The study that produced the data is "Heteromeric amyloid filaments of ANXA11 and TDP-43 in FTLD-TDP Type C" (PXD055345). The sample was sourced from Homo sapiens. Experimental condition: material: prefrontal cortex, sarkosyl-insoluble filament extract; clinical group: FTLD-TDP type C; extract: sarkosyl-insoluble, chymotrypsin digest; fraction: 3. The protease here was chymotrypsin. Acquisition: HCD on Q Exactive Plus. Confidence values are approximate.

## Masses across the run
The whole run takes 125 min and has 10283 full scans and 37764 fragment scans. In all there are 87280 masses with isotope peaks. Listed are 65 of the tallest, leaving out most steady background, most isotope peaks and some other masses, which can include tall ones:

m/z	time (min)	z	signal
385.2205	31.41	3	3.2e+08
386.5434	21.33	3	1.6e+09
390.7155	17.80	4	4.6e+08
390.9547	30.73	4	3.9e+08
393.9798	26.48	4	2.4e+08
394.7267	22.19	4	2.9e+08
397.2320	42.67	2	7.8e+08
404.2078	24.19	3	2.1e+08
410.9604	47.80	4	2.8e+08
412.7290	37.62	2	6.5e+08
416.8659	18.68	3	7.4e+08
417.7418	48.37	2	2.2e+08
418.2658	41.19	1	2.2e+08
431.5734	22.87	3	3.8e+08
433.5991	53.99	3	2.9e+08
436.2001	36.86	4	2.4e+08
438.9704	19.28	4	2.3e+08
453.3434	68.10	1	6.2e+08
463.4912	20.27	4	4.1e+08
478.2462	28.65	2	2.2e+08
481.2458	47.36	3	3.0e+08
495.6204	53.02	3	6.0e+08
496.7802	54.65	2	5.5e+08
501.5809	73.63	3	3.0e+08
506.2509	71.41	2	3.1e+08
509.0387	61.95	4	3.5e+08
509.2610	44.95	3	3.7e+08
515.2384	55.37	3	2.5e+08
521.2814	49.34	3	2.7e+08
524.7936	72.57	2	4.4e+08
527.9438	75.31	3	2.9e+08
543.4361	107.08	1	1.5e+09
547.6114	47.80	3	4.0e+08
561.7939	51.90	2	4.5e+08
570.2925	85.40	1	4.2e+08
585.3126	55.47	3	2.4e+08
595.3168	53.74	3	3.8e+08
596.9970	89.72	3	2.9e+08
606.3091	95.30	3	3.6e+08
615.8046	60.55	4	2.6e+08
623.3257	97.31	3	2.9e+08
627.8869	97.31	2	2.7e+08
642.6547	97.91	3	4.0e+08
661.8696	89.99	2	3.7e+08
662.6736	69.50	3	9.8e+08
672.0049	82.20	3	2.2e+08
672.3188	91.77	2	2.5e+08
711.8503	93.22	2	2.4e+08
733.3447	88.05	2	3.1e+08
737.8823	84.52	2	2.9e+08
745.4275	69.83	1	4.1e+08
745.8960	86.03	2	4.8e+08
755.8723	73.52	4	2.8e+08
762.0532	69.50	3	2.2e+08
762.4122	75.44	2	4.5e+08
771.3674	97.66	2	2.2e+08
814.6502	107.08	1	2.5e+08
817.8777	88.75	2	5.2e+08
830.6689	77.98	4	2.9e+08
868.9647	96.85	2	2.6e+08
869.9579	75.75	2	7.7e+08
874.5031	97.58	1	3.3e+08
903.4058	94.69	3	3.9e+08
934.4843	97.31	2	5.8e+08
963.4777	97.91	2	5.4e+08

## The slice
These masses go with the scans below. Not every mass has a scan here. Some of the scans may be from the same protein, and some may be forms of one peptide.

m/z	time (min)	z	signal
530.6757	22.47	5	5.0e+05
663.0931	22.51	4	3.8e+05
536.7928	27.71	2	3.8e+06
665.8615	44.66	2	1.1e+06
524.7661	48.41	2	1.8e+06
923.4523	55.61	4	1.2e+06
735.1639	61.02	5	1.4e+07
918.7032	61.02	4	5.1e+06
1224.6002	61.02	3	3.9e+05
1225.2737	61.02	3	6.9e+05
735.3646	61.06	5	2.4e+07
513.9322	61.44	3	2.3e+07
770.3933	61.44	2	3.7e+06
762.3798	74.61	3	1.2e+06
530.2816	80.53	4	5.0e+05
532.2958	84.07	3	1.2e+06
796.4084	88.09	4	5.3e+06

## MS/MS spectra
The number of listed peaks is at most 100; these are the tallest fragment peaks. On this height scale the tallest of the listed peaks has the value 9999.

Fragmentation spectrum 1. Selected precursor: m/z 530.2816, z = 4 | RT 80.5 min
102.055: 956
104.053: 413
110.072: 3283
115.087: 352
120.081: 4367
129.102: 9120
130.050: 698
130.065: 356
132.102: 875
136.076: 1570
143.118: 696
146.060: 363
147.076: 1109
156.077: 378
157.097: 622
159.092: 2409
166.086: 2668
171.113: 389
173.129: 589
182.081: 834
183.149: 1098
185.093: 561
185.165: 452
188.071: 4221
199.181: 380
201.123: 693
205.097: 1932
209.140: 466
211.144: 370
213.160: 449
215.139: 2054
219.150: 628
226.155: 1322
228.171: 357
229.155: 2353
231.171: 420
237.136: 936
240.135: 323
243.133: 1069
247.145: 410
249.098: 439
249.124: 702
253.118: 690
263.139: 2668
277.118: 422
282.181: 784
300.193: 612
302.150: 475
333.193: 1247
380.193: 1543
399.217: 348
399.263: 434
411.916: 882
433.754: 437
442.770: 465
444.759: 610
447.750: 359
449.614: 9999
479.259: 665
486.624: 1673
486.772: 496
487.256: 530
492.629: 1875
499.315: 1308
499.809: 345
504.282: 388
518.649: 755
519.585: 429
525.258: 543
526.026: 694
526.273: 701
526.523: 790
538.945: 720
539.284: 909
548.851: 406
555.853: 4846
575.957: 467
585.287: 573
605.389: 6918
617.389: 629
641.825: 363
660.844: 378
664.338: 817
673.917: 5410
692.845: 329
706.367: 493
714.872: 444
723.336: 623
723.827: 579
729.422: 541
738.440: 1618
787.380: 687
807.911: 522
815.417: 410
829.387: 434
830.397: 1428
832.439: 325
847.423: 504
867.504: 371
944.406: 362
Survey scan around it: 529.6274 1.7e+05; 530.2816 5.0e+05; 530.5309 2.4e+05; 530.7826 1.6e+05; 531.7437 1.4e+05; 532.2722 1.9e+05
Peak annotations: 120.081 [imm. F], 110.072 [imm. H], 159.092 [imm. W], 205.097 [y1], 136.076 [imm. Y], 333.193 [y2], 102.055 [imm. E], 539.284 [y13^3 isotope], 526.523 [p-NH3^4 2nd isotope], 538.945 [y13^3], 526.273 [p-NH3^4 isotope], 526.026 [p-NH3^4], 787.380 [b13^2], 525.258 [b13^3], 729.422 [b6], 487.256 [b4-NH3], 807.911 [y13^2], 504.282 [b4], 211.144 [b2-NH3], 228.171 [b2], 399.217 [y6^2]
Candidate: KVFEPKLNYSDHDVIKW (prob. 0.90)
Protein: AP-2 complex subunit mu (AP2M1, Q96CW1)

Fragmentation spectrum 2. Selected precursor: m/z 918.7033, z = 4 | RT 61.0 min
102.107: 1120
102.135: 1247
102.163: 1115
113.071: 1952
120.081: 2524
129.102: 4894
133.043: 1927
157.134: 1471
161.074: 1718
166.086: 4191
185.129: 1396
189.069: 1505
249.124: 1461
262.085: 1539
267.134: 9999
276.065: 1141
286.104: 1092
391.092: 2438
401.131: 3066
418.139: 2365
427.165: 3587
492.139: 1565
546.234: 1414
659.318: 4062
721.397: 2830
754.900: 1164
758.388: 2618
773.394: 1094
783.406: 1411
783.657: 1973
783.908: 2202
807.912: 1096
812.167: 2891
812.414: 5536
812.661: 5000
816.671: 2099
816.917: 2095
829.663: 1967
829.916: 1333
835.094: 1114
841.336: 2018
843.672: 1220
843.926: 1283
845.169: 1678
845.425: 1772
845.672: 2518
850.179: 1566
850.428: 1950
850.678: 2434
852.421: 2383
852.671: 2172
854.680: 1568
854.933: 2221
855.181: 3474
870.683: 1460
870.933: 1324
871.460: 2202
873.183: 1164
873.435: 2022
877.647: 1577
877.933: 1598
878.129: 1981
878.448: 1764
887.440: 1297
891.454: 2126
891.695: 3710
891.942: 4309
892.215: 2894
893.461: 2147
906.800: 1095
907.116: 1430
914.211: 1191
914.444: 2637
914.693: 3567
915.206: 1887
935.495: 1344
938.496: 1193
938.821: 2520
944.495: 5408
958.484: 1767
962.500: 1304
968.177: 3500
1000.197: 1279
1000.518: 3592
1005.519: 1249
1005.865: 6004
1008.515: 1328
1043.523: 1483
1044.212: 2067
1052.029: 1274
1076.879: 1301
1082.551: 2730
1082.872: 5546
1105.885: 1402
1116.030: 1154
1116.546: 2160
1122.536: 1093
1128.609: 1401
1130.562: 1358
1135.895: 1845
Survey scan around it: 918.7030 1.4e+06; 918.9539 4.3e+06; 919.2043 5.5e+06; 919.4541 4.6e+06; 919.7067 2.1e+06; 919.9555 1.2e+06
Peak annotations: 267.134 [y2], 1005.865 [b29^3], 944.495 [b27^3], 166.086 [y1], 659.318 [b6], 1000.518 [b9], 427.165 [y3], 914.693 [p-NH3^4 isotope], 968.177 [b28^3], 721.397 [b13^2], 1082.551 [b31^3], 914.444 [p-NH3^4], 758.388 [b7], 120.081 [imm. F], 391.092 [int DDC[Carbamidomethyl]], 418.139 [b4], 893.461 [b17^2], 1044.212 [b30^3], 841.336 [y7], 133.043 [imm. C(cam)], 1135.895 [b32^3], 161.074 [a2], 492.139 [int DDC[Carbamidomethyl]T], 189.069 [b2], 249.124 [y2-H2O], 546.234 [b5], 1128.609 [b10], 1008.515 [b19^2], 1052.029 [b20^2], 835.094 [b24^3], 906.800 [b26^3], 773.394 [b22^3]
Candidate: GMNDKIVIEKQGKGTADETSKSGKQSIAIDDC[Carbamidomethyl]TF (prob. 0.99)
Protein: AP-2 complex subunit mu (AP2M1, Q96CW1)

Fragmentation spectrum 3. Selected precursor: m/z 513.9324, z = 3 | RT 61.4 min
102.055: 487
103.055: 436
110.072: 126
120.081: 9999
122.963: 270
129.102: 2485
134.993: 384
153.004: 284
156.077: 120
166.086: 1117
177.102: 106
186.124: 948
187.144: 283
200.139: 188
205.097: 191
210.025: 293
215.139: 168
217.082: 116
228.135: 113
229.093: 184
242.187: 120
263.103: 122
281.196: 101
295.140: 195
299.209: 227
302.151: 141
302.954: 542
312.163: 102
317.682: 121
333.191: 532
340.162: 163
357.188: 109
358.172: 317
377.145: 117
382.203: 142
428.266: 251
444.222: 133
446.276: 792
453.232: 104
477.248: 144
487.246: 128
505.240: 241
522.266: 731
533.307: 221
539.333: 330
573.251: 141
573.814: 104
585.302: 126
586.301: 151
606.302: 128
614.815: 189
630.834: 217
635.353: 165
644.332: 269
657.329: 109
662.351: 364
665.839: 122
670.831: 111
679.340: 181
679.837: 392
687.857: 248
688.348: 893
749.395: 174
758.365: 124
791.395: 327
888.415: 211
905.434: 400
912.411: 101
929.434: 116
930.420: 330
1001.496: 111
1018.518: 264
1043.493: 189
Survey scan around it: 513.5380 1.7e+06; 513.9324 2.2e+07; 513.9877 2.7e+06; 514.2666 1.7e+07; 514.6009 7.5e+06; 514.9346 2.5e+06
Peak annotations: 120.081 [imm. F], 166.086 [y1], 186.124 [int GK], 688.348 [y12-NH3^2], 446.276 [b4], 522.266 [y4], 333.191 [b3], 102.055 [imm. E], 905.434 [b8], 662.351 [b6], 791.395 [b7], 644.332 [b6-H2O], 1018.518 [b9], 428.266 [b4-H2O], 687.857 [b12^2], 505.240 [y4-NH3], 299.209 [int GKI], 533.307 [b5], 630.834 [b11^2], 888.415 [b8-NH3], 205.097 [b2], 200.139 [int NI-CO], 229.093 [int NN], 679.340 [b12-NH3^2], 749.395 [y6], 635.353 [y5], 444.222 [b8-H2O^2], 263.103 [y2-NH3], 242.187 [int KI], 377.145 [y3-NH3], 217.082 [int SE], 228.135 [int NI], 1001.496 [b9-NH3], 357.188 [int KNN], 177.102 [a2], 573.814 [b10^2]
Candidate: FGKISEENIKNNF (prob. 0.99)
Protein: AP-2 complex subunit mu (AP2M1, Q96CW1)

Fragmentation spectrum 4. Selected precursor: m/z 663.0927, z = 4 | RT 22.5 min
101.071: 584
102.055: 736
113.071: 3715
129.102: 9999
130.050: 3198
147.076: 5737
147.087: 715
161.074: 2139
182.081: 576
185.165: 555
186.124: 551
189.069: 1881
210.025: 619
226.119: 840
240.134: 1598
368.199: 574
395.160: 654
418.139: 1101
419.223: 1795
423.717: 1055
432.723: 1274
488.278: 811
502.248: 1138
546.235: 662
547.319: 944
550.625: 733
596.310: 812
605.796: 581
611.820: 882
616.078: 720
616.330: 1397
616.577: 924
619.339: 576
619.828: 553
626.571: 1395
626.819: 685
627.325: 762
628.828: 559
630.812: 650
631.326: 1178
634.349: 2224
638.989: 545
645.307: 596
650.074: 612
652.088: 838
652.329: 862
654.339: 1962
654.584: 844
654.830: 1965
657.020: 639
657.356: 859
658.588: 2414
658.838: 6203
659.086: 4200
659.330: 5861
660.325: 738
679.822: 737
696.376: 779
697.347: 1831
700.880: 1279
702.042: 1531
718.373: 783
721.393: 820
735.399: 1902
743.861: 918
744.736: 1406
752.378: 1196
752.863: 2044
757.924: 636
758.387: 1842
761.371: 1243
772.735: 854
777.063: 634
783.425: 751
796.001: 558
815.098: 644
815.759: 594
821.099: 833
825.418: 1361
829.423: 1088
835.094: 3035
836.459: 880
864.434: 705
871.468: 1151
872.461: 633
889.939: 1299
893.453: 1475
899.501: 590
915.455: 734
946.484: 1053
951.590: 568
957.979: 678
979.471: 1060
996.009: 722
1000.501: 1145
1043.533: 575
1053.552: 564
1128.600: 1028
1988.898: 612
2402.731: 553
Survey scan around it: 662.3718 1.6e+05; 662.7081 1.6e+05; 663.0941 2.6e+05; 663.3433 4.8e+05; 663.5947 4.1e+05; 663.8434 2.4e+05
Relative to scan 2, this peptide measures about 1022.44 Da lighter. Shared peaks include that scan's b5, b6, b7, b9, b10, b13^2, b17^2 and b24^3.
Peak annotations: 658.838 [p-NH3^4], 659.330 [b6], 147.076 [y1], 659.086 [p-NH3^4 isotope], 130.050 [y1-NH3], 835.094 [b24^3], 658.588 [p-H2O^4], 634.349 [y6], 161.074 [a2], 752.863 [y15-NH3^2], 735.399 [y7], 189.069 [b2], 758.387 [b7], 697.347 [y14^2], 419.223 [y4], 702.042 [y20^3], 893.453 [b17^2], 744.736 [y21^3], 616.330 [y6-H2O], 825.418 [y16^2], 889.939 [y17^2], 432.723 [y8^2], 761.371 [y15^2], 752.378 [y15-H2O^2], 631.326 [y18^3], 871.468 [b8], 1000.501 [b9], 418.139 [b4], 979.471 [y9], 423.717 [y8-H2O^2], 946.484 [y18^2], 1128.600 [b10], 547.319 [y5], 657.356 [b12^2], 821.099 [y23^3], 721.393 [b13^2], 718.373 [y7-NH3], 660.325 [y13-NH3^2], 102.055 [imm. E], 550.625 [y16^3], 996.009 [y19^2], 616.078 [y23^4], 864.434 [y8], 957.979 [b18^2], 546.235 [b5], 101.071 [imm. Q], 368.199 [y7^2], 628.828 [b11^2], 619.828 [b11-H2O^2], 186.124 [int GK], 638.989 [b18^3]
Candidate: GMNDKIVIEKQGKGTADETSKSGKQ (prob. 0.99)
Protein: AP-2 complex subunit mu (AP2M1, Q96CW1)

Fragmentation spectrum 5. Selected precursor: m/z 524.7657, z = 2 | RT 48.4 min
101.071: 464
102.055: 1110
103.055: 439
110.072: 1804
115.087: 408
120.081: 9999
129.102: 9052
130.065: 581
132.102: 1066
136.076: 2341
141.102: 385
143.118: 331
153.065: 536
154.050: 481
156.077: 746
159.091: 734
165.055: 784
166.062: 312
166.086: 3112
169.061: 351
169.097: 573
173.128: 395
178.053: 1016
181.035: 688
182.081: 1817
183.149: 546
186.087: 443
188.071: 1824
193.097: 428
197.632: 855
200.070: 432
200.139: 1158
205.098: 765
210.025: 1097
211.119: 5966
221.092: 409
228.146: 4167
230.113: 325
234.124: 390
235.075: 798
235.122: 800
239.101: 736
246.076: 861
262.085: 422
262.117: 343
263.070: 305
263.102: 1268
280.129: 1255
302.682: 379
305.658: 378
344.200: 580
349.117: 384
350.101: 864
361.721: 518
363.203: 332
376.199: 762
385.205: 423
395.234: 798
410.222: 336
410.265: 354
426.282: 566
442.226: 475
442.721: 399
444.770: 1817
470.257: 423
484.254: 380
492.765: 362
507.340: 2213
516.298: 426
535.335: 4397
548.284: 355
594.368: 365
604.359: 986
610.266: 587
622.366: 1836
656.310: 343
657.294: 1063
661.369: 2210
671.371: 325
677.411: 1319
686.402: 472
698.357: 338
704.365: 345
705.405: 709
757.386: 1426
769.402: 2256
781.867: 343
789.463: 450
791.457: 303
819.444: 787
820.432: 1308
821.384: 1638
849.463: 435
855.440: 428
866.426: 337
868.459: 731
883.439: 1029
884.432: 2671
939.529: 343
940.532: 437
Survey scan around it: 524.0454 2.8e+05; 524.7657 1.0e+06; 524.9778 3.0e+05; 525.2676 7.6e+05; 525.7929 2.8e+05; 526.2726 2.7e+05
Peak annotations: 120.081 [imm. F], 211.119 [b2-NH3], 535.335 [b5], 228.146 [b2], 166.086 [y1], 769.402 [b7], 507.340 [a5], 622.366 [b6], 821.384 [y7], 757.386 [y7-CH4SO], 263.102 [y2-NH3], 280.129 [y2], 883.439 [b8], 604.359 [b6-H2O], 819.444 [b8-CH4SO], 376.199 [b7-H2O^2], 705.405 [b7-CH4SO], 442.226 [b8^2], 385.205 [b7^2], 349.117 [int SM[Oxidation]N], 302.682 [b6-H2O^2], 594.368 [a6], 492.765 [p-CH4SO^2], 656.310 [int PPISM[Oxidation]N], 262.117 [y2-H2O], 866.426 [b8-NH3]
Candidate: ARPPISM[Oxidation]NF (prob. 0.99)
Protein: AP-2 complex subunit mu (AP2M1, Q96CW1)

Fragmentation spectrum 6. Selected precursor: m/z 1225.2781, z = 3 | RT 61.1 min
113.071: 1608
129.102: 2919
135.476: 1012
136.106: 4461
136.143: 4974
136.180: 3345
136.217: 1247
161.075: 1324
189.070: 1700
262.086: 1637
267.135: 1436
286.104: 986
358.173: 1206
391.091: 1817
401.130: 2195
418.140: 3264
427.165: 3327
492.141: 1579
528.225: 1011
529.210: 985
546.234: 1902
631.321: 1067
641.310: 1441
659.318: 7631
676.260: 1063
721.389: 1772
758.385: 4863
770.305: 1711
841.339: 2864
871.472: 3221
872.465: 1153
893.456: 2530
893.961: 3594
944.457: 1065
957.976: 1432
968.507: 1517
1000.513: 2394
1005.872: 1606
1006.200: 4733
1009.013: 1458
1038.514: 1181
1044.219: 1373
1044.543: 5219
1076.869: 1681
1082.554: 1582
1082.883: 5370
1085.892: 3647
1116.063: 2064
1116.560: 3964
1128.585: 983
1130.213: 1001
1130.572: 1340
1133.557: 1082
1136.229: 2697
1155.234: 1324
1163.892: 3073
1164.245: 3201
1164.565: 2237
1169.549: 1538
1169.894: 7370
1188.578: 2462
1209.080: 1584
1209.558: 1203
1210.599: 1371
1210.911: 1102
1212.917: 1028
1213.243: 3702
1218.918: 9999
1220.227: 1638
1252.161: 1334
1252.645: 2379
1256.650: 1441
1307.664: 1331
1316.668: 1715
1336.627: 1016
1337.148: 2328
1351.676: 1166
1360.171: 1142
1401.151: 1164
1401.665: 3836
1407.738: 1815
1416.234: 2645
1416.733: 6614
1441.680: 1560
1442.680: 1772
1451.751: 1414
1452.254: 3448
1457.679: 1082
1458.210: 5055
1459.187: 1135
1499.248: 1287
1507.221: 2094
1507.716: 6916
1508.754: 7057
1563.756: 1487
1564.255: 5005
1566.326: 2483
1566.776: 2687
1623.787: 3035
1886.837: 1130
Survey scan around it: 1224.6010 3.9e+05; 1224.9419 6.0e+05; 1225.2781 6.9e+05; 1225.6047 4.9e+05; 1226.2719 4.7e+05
Peak annotations: 1218.918 [p-NH3^3], 659.318 [b6], 1507.716 [y28^2 isotope], 1416.733 [b27^2 isotope], 758.385 [b7], 1116.560 [b21^2 isotope], 1401.665 [y26^2 isotope], 893.961 [b17^2 isotope], 1452.254 [b28^2 isotope], 427.165 [y3], 418.140 [b4], 871.472 [b8], 841.339 [y7], 1416.234 [b27^2], 893.456 [b17^2], 1000.513 [b9], 1507.221 [y28^2], 1116.063 [b21^2], 546.234 [b5], 391.091 [int DDC[Carbamidomethyl]], 1407.738 [b27-NH3^2], 721.389 [b13^2], 1442.680 [y13 isotope], 770.305 [y6], 189.070 [b2], 492.141 [int DDC[Carbamidomethyl]T], 1441.680 [y13], 641.310 [b6-H2O], 1256.650 [b11], 267.135 [y2], 957.976 [b18^2], 1451.751 [b28^2], 1252.161 [b24^2], 1307.664 [b25-NH3^2], 161.075 [a2], 358.173 [int NDK], 1401.151 [y26^2], 631.321 [a6], 1336.627 [y25^2], 528.225 [b5-H2O], 529.210 [b5-NH3]
Candidate: GMNDKIVIEKQGKGTADETSKSGKQSIAIDDC[Carbamidomethyl]TF as its M+2 isotope (prob. 0.65) or GMNDKIVIEKQ[Deamidated]GKGTADETSKSGKQSIAIDDC[Carbamidomethyl]TF as its M+1 isotope (prob. 0.15) or GMNDKIVIEKQGKGTADETSKSGKQ[Deamidated]SIAIDDC[Carbamidomethyl]TF as its M+1 isotope (prob. 0.05)
Protein: AP-2 complex subunit mu (AP2M1, Q96CW1)

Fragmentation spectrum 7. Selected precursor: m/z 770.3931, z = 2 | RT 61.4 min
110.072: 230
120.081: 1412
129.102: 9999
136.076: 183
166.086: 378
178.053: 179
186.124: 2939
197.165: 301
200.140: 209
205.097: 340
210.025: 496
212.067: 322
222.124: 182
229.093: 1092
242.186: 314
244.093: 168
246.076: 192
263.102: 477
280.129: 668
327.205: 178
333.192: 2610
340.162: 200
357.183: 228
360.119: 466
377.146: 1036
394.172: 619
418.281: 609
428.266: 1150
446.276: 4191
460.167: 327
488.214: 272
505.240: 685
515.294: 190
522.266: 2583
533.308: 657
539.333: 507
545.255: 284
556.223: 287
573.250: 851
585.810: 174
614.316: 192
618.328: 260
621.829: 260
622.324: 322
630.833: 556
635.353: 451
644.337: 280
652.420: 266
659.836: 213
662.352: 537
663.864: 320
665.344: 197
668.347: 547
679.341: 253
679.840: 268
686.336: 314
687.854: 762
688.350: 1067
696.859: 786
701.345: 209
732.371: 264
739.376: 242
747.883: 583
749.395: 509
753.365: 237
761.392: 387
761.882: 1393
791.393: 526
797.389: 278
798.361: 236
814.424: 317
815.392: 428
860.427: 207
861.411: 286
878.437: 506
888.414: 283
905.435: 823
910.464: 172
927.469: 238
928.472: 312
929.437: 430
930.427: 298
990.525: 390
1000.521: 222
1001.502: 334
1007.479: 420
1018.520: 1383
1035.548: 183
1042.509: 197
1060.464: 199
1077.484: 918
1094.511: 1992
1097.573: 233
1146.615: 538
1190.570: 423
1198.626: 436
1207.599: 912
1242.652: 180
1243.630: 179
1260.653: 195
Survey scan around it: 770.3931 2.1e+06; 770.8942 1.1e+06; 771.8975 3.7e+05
The same neutral mass as scan 3, in a different charge state and at about the same time. The peaks in common include scan 3's b8, b9, b11^2, b12^2, y1, y4, y5 and y6.
Peak annotations: 446.276 [b4], 186.124 [int GK], 333.192 [b3], 522.266 [y4], 1094.511 [y9], 120.081 [imm. F], 761.882 [p-NH3^2], 1018.520 [b9], 428.266 [b4-H2O], 229.093 [int NN], 688.350 [y12-NH3^2], 377.146 [y3-NH3], 1077.484 [y9-NH3], 1207.599 [y10], 905.435 [b8], 696.859 [y12^2], 687.854 [b12^2], 505.240 [y4-NH3], 280.129 [y2], 533.308 [b5], 394.172 [y3], 418.281 [a4], 630.833 [b11^2], 668.347 [y11^2], 1146.615 [b10], 662.352 [b6], 791.393 [b7], 749.395 [y6], 878.437 [y7], 263.102 [y2-NH3], 635.353 [y5], 1190.570 [y10-NH3], 1007.479 [y8], 990.525 [a9], 761.392 [p-H2O^2], 166.086 [y1], 205.097 [b2], 1001.502 [b9-NH3], 460.167 [int SEEN], 622.324 [b11-NH3^2], 242.186 [int KI], 861.411 [y7-NH3], 888.414 [b8-NH3], 644.337 [b6-H2O], 679.840 [b12-NH3^2 isotope], 732.371 [y6-NH3], 618.328 [y5-NH3], 621.829 [b11-H2O^2], 679.341 [b12-NH3^2], 659.836 [y11-NH3^2], 860.427 [y7-H2O], 1260.653 [b11], 515.294 [b5-H2O], 1242.652 [b11-H2O], 1243.630 [b11-NH3], 244.093 [int EN]
Candidate: FGKISEENIKNNF (prob. 0.99)
Protein: AP-2 complex subunit mu (AP2M1, Q96CW1)

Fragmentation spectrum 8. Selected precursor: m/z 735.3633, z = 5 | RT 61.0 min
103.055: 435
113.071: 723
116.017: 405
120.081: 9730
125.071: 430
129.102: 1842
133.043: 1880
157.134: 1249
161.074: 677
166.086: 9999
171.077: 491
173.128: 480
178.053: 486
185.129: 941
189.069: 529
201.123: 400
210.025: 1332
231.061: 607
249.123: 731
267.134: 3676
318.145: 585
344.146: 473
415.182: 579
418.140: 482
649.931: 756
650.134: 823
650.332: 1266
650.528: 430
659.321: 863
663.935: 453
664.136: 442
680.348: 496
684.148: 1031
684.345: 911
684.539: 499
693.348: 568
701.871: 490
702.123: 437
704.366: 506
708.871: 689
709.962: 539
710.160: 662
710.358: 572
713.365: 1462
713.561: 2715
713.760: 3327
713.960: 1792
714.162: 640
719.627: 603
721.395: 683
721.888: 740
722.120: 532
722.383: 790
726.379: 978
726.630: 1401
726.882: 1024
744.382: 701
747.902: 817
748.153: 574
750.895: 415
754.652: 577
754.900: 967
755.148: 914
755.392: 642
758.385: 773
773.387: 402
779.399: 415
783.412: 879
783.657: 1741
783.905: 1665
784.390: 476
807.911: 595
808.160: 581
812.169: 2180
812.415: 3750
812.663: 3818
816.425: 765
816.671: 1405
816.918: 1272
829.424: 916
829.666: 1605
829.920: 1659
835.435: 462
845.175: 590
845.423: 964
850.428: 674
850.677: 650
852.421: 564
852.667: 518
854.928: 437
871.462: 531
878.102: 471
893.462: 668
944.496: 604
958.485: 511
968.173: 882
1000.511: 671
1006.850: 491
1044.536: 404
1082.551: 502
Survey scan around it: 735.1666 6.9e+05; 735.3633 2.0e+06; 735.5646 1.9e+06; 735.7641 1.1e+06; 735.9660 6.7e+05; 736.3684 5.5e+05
Peak annotations: 166.086 [y1], 120.081 [imm. F], 267.134 [y2], 133.043 [imm. C(cam)], 968.173 [b28^3], 659.321 [b6], 758.385 [b7], 249.123 [y2-H2O], 744.382 [b21^3], 721.395 [b13^2], 161.074 [a2], 1000.511 [b9], 893.462 [b17^2], 944.496 [b27^3], 415.182 [int AIDD], 871.462 [b8], 189.069 [b2], 1082.551 [b31^3], 418.140 [b4], 344.146 [int IDD], 773.387 [b22^3]
Candidate: GMNDKIVIEKQGKGTADETSKSGKQSIAIDDC[Carbamidomethyl]TF as its M+1 isotope (prob. 0.90)
Protein: AP-2 complex subunit mu (AP2M1, Q96CW1)

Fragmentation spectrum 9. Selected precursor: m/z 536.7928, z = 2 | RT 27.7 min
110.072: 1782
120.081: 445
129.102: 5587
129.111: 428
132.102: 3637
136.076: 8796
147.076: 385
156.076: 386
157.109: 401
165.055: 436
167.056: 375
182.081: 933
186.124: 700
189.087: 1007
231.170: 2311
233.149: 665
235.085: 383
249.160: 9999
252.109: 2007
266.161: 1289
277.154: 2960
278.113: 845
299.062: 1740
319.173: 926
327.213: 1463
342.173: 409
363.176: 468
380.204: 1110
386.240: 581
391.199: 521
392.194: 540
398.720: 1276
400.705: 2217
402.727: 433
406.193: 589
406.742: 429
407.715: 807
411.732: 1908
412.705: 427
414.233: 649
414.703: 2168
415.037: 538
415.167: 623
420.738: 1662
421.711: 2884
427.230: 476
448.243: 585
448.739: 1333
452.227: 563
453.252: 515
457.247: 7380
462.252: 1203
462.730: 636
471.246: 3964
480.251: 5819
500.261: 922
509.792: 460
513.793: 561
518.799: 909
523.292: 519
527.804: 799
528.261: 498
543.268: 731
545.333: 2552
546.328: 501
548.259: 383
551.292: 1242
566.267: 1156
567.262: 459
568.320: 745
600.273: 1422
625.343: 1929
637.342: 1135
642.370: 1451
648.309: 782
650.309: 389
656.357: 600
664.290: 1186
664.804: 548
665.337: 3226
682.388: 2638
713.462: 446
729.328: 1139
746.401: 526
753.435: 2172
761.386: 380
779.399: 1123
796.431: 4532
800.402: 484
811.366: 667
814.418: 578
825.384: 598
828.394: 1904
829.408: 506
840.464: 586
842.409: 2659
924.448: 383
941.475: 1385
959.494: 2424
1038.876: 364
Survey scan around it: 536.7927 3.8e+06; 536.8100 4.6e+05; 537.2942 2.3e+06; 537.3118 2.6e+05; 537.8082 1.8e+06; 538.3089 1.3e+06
Peak annotations: 249.160 [a2], 136.076 [imm. Y], 480.251 [y8^2], 796.431 [y7], 471.246 [b8^2], 132.102 [y1], 277.154 [b2], 421.711 [b7^2], 842.409 [b7], 682.388 [y6], 545.333 [y5], 959.494 [y8], 231.170 [y2], 252.109 [int NH], 110.072 [imm. H], 941.475 [b8], 266.161 [int HK], 398.720 [y7^2], 779.399 [y7-NH3], 380.204 [int NHK], 500.261 [a4], 278.113 [int YN], 543.268 [int YNHK], 186.124 [int KG], 414.233 [int KGEV], 462.730 [b8-NH3^2], 656.357 [b5], 825.384 [b7-NH3], 814.418 [a7], 452.227 [int HKGE], 391.199 [b3], 528.261 [b4], 412.705 [b7-H2O^2], 924.448 [b8-NH3]
Candidate: IYNHKGEVL (prob. 0.99)
Protein: AP-2 complex subunit mu (AP2M1, Q96CW1)
Looks chimeric with: RGLPGSGKSTL, 2+, precursor 536.81. Ions: 233.149 [y2], 327.213 [b3], 568.320 [b6], 625.343 [b7], 746.401 [y8], 753.435 [b8], 840.464 [b9]

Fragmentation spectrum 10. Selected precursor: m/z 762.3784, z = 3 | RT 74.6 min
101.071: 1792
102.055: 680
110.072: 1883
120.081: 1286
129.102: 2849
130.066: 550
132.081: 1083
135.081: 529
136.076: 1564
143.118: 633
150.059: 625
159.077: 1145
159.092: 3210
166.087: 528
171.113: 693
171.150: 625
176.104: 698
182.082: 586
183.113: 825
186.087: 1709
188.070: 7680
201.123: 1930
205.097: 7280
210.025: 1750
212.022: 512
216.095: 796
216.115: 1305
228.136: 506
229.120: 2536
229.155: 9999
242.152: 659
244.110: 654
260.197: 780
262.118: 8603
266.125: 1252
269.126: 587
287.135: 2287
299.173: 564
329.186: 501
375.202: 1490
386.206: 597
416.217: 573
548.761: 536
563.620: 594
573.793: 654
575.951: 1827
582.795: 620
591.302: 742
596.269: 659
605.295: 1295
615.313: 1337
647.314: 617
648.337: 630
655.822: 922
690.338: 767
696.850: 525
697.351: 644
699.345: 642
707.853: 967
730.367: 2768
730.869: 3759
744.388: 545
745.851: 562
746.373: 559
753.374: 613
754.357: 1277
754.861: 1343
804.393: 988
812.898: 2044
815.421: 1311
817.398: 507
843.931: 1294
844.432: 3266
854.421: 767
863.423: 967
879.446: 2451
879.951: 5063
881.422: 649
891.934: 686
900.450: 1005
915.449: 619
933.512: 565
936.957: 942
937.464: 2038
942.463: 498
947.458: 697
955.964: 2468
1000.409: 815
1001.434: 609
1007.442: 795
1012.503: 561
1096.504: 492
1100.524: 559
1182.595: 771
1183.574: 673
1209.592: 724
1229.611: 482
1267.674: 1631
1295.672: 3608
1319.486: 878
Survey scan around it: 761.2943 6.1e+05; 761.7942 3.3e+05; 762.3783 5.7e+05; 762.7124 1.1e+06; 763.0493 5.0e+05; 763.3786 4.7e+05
Peak annotations: 262.118 [y2], 205.097 [y1], 159.092 [imm. W], 955.964 [b17^2], 287.135 [int TGQ], 812.898 [b14^2], 110.072 [imm. H], 101.071 [imm. Q], 375.202 [y3], 754.861 [b13-NH3^2], 605.295 [b10^2], 754.357 [b13-H2O^2], 266.125 [b2], 804.393 [b14-NH3^2], 863.423 [b15^2], 655.822 [b11^2], 690.338 [b12-H2O^2], 854.421 [b15-H2O^2], 1209.592 [b10], 947.458 [b17-NH3^2], 891.934 [b16^2], 102.055 [imm. E], 244.110 [y2-H2O], 881.422 [b7], 699.345 [b12^2], 647.314 [b11-NH3^2], 386.206 [int QVTG], 269.126 [int TGQ-H2O], 416.217 [int TSQV], 299.173 [int GQI], 1012.503 [b18^2], 548.761 [b9^2], 1096.504 [b9]
Candidate: HQTKEEQSQITSQVTGQIGW (prob. 0.99)
Protein: AP-2 complex subunit mu (AP2M1, Q96CW1)

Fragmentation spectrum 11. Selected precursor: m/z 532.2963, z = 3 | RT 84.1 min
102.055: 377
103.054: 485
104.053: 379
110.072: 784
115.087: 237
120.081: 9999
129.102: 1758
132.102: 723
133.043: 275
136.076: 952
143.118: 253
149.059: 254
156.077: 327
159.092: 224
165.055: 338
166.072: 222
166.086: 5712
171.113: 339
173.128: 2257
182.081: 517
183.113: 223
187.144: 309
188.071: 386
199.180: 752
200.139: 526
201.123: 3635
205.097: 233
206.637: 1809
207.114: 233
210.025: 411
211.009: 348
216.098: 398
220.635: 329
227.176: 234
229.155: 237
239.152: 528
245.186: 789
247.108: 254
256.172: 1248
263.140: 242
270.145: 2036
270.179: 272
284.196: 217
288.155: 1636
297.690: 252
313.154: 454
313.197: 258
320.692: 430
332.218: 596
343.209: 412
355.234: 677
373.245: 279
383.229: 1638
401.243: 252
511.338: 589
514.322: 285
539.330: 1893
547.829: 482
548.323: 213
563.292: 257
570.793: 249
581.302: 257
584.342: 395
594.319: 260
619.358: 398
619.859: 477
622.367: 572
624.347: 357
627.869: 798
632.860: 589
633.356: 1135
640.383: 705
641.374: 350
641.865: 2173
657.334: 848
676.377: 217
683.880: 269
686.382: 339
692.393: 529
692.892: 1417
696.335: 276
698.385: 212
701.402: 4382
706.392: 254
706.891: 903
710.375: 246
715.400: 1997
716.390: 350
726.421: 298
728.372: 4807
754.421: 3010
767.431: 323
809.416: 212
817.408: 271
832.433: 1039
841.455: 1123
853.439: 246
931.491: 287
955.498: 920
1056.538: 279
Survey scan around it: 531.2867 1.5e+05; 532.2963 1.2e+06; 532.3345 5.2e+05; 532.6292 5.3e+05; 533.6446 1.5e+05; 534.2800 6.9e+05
Peak annotations: 120.081 [b2-NH3^2], 166.086 [y1], 728.372 [y6], 201.123 [int VT], 754.421 [b7], 173.128 [int VT-CO], 641.865 [b12^2], 715.400 [b13^2], 539.330 [b5], 633.356 [b12-NH3^2], 841.455 [y7], 955.498 [y8], 706.891 [b13-NH3^2], 657.334 [y5], 640.383 [b6], 511.338 [a5], 632.860 [b12-H2O^2], 622.367 [b6-H2O], 239.152 [b2-NH3], 547.829 [b10^2], 313.154 [y2], 320.692 [b6^2], 343.209 [b3], 216.098 [int TN], 220.635 [b4^2], 726.421 [a7], 1056.538 [y9], 706.392 [b13-H2O^2], 183.113 [int VT-H2O]
Candidate: VRSPVTNIARTSFF (prob. 0.99)
Protein: AP-2 complex subunit mu (AP2M1, Q96CW1)

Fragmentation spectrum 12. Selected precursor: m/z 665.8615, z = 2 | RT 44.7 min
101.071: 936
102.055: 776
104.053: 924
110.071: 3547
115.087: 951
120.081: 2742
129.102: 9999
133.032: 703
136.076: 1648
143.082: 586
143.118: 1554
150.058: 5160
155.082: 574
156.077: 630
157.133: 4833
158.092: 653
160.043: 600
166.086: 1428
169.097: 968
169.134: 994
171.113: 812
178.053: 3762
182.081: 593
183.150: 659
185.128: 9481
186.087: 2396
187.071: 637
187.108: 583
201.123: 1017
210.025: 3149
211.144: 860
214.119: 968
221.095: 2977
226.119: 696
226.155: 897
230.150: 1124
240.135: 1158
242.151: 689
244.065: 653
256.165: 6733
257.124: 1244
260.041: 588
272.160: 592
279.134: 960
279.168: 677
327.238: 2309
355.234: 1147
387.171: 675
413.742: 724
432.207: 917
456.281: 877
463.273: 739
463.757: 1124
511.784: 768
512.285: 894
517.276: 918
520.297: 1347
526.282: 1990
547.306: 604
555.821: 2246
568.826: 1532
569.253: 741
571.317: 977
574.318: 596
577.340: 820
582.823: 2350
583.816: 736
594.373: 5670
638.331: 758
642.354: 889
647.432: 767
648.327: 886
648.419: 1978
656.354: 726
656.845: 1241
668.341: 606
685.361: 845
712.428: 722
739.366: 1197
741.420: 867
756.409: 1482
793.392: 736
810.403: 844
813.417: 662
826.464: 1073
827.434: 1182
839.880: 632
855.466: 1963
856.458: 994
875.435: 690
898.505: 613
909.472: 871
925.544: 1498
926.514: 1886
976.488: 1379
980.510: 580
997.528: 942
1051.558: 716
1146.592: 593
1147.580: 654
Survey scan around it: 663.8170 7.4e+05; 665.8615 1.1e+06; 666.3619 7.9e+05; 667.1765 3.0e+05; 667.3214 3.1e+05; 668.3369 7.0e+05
Peak annotations: 185.128 [b2], 256.165 [b3], 150.058 [y1], 157.133 [a2], 221.095 [y2], 582.823 [b12-NH3^2], 327.238 [a4], 555.821 [b11^2], 925.544 [b9], 976.488 [y9], 520.297 [b10^2], 257.124 [int NAA], 355.234 [b4], 101.071 [imm. Q], 104.053 [imm. M], 512.285 [b10-NH3^2 isotope], 456.281 [b5], 511.784 [b10-NH3^2], 463.273 [b9^2], 413.742 [b8^2], 712.428 [b7], 875.435 [y8], 242.151 [int AAV], 547.306 [b11-NH3^2], 1146.592 [y11], 272.160 [int AVT]
Candidate: LAAVTKQNVNAAM (prob. 0.99)
Protein: AP-2 complex subunit mu (AP2M1, Q96CW1)

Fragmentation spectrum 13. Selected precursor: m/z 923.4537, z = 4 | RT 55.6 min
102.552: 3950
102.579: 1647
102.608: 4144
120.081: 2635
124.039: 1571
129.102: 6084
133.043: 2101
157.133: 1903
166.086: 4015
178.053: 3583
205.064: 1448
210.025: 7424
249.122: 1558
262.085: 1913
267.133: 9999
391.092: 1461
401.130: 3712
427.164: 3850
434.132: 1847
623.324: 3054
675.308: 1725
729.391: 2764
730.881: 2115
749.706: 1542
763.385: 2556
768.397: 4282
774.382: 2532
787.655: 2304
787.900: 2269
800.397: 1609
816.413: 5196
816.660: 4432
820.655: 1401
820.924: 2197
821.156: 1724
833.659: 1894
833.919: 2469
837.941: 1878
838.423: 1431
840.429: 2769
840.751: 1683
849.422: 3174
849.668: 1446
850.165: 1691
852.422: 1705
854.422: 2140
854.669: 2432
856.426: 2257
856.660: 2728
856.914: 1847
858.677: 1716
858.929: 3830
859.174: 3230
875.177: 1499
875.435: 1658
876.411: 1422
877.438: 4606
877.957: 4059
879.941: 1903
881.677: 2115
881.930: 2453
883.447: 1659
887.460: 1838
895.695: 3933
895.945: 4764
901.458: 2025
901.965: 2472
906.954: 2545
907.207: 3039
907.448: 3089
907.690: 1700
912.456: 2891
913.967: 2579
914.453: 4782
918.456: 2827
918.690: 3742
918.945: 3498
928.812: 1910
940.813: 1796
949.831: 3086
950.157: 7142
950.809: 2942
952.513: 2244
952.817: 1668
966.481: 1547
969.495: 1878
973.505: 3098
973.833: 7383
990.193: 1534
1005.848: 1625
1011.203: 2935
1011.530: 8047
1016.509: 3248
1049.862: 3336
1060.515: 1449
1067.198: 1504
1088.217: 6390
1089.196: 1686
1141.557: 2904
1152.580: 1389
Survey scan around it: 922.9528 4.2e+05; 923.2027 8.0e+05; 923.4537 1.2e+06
Peak annotations: 267.133 [y2], 1011.530 [b29^3 isotope], 973.833 [b28^3 isotope], 950.157 [b27^3 isotope], 166.086 [y1], 427.164 [y3], 1016.509 [b9], 973.505 [b28^3], 949.831 [b27^3], 1011.203 [b29^3], 918.456 [p-NH3^4], 840.429 [b24^3], 729.391 [b13^2], 120.081 [imm. F], 774.382 [b7], 901.965 [b17^2 isotope], 952.513 [b9-CH4SO], 133.043 [imm. C(cam)], 901.458 [b17^2], 434.132 [b4], 887.460 [b8], 675.308 [b6], 249.122 [y2-H2O], 749.706 [b21^3], 205.064 [b2]
Candidate: GM[Oxidation]NDKIVIEKQGKGTADETSKSGKQSIAIDDC[Carbamidomethyl]TF as its M+3 isotope (prob. 0.90)
Protein: AP-2 complex subunit mu (AP2M1, Q96CW1)

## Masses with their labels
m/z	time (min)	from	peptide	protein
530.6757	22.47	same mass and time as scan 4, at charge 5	GMNDKIVIEKQGKGTADETSKSGKQ	AP2M1
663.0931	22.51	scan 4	GMNDKIVIEKQGKGTADETSKSGKQ	AP2M1
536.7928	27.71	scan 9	IYNHKGEVL	AP2M1
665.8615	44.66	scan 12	LAAVTKQNVNAAM	AP2M1
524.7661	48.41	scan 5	ARPPISM[Oxidation]NF	AP2M1
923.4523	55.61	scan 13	GM[Oxidation]NDKIVIEKQGKGTADETSKSGKQSIAIDDC[Carbamidomethyl]TF as its M+3 isotope	AP2M1
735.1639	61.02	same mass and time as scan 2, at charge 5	GMNDKIVIEKQGKGTADETSKSGKQSIAIDDC[Carbamidomethyl]TF	AP2M1
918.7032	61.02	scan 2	GMNDKIVIEKQGKGTADETSKSGKQSIAIDDC[Carbamidomethyl]TF	AP2M1
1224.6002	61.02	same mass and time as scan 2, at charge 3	GMNDKIVIEKQGKGTADETSKSGKQSIAIDDC[Carbamidomethyl]TF	AP2M1
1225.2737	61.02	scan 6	GMNDKIVIEKQGKGTADETSKSGKQSIAIDDC[Carbamidomethyl]TF as its M+2 isotope (uncertain)	AP2M1
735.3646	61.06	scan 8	GMNDKIVIEKQGKGTADETSKSGKQSIAIDDC[Carbamidomethyl]TF as its M+1 isotope	AP2M1
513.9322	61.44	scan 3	FGKISEENIKNNF	AP2M1
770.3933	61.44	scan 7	FGKISEENIKNNF	AP2M1
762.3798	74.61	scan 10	HQTKEEQSQITSQVTGQIGW	AP2M1
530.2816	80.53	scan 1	KVFEPKLNYSDHDVIKW	AP2M1
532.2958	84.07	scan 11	VRSPVTNIARTSFF	AP2M1
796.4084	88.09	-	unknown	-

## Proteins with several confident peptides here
- Scans 1, 2, 3, 4, 5, 6, 7, 8, 9, 10, 11, 12 and 13: 9 peptides of AP-2 complex subunit mu (AP2M1, Q96CW1). These scans cover residues 7-15, 43-56, 65-77, 93-105, 142-161, 215-248, 382-390 and 405-421 of its 435 residues.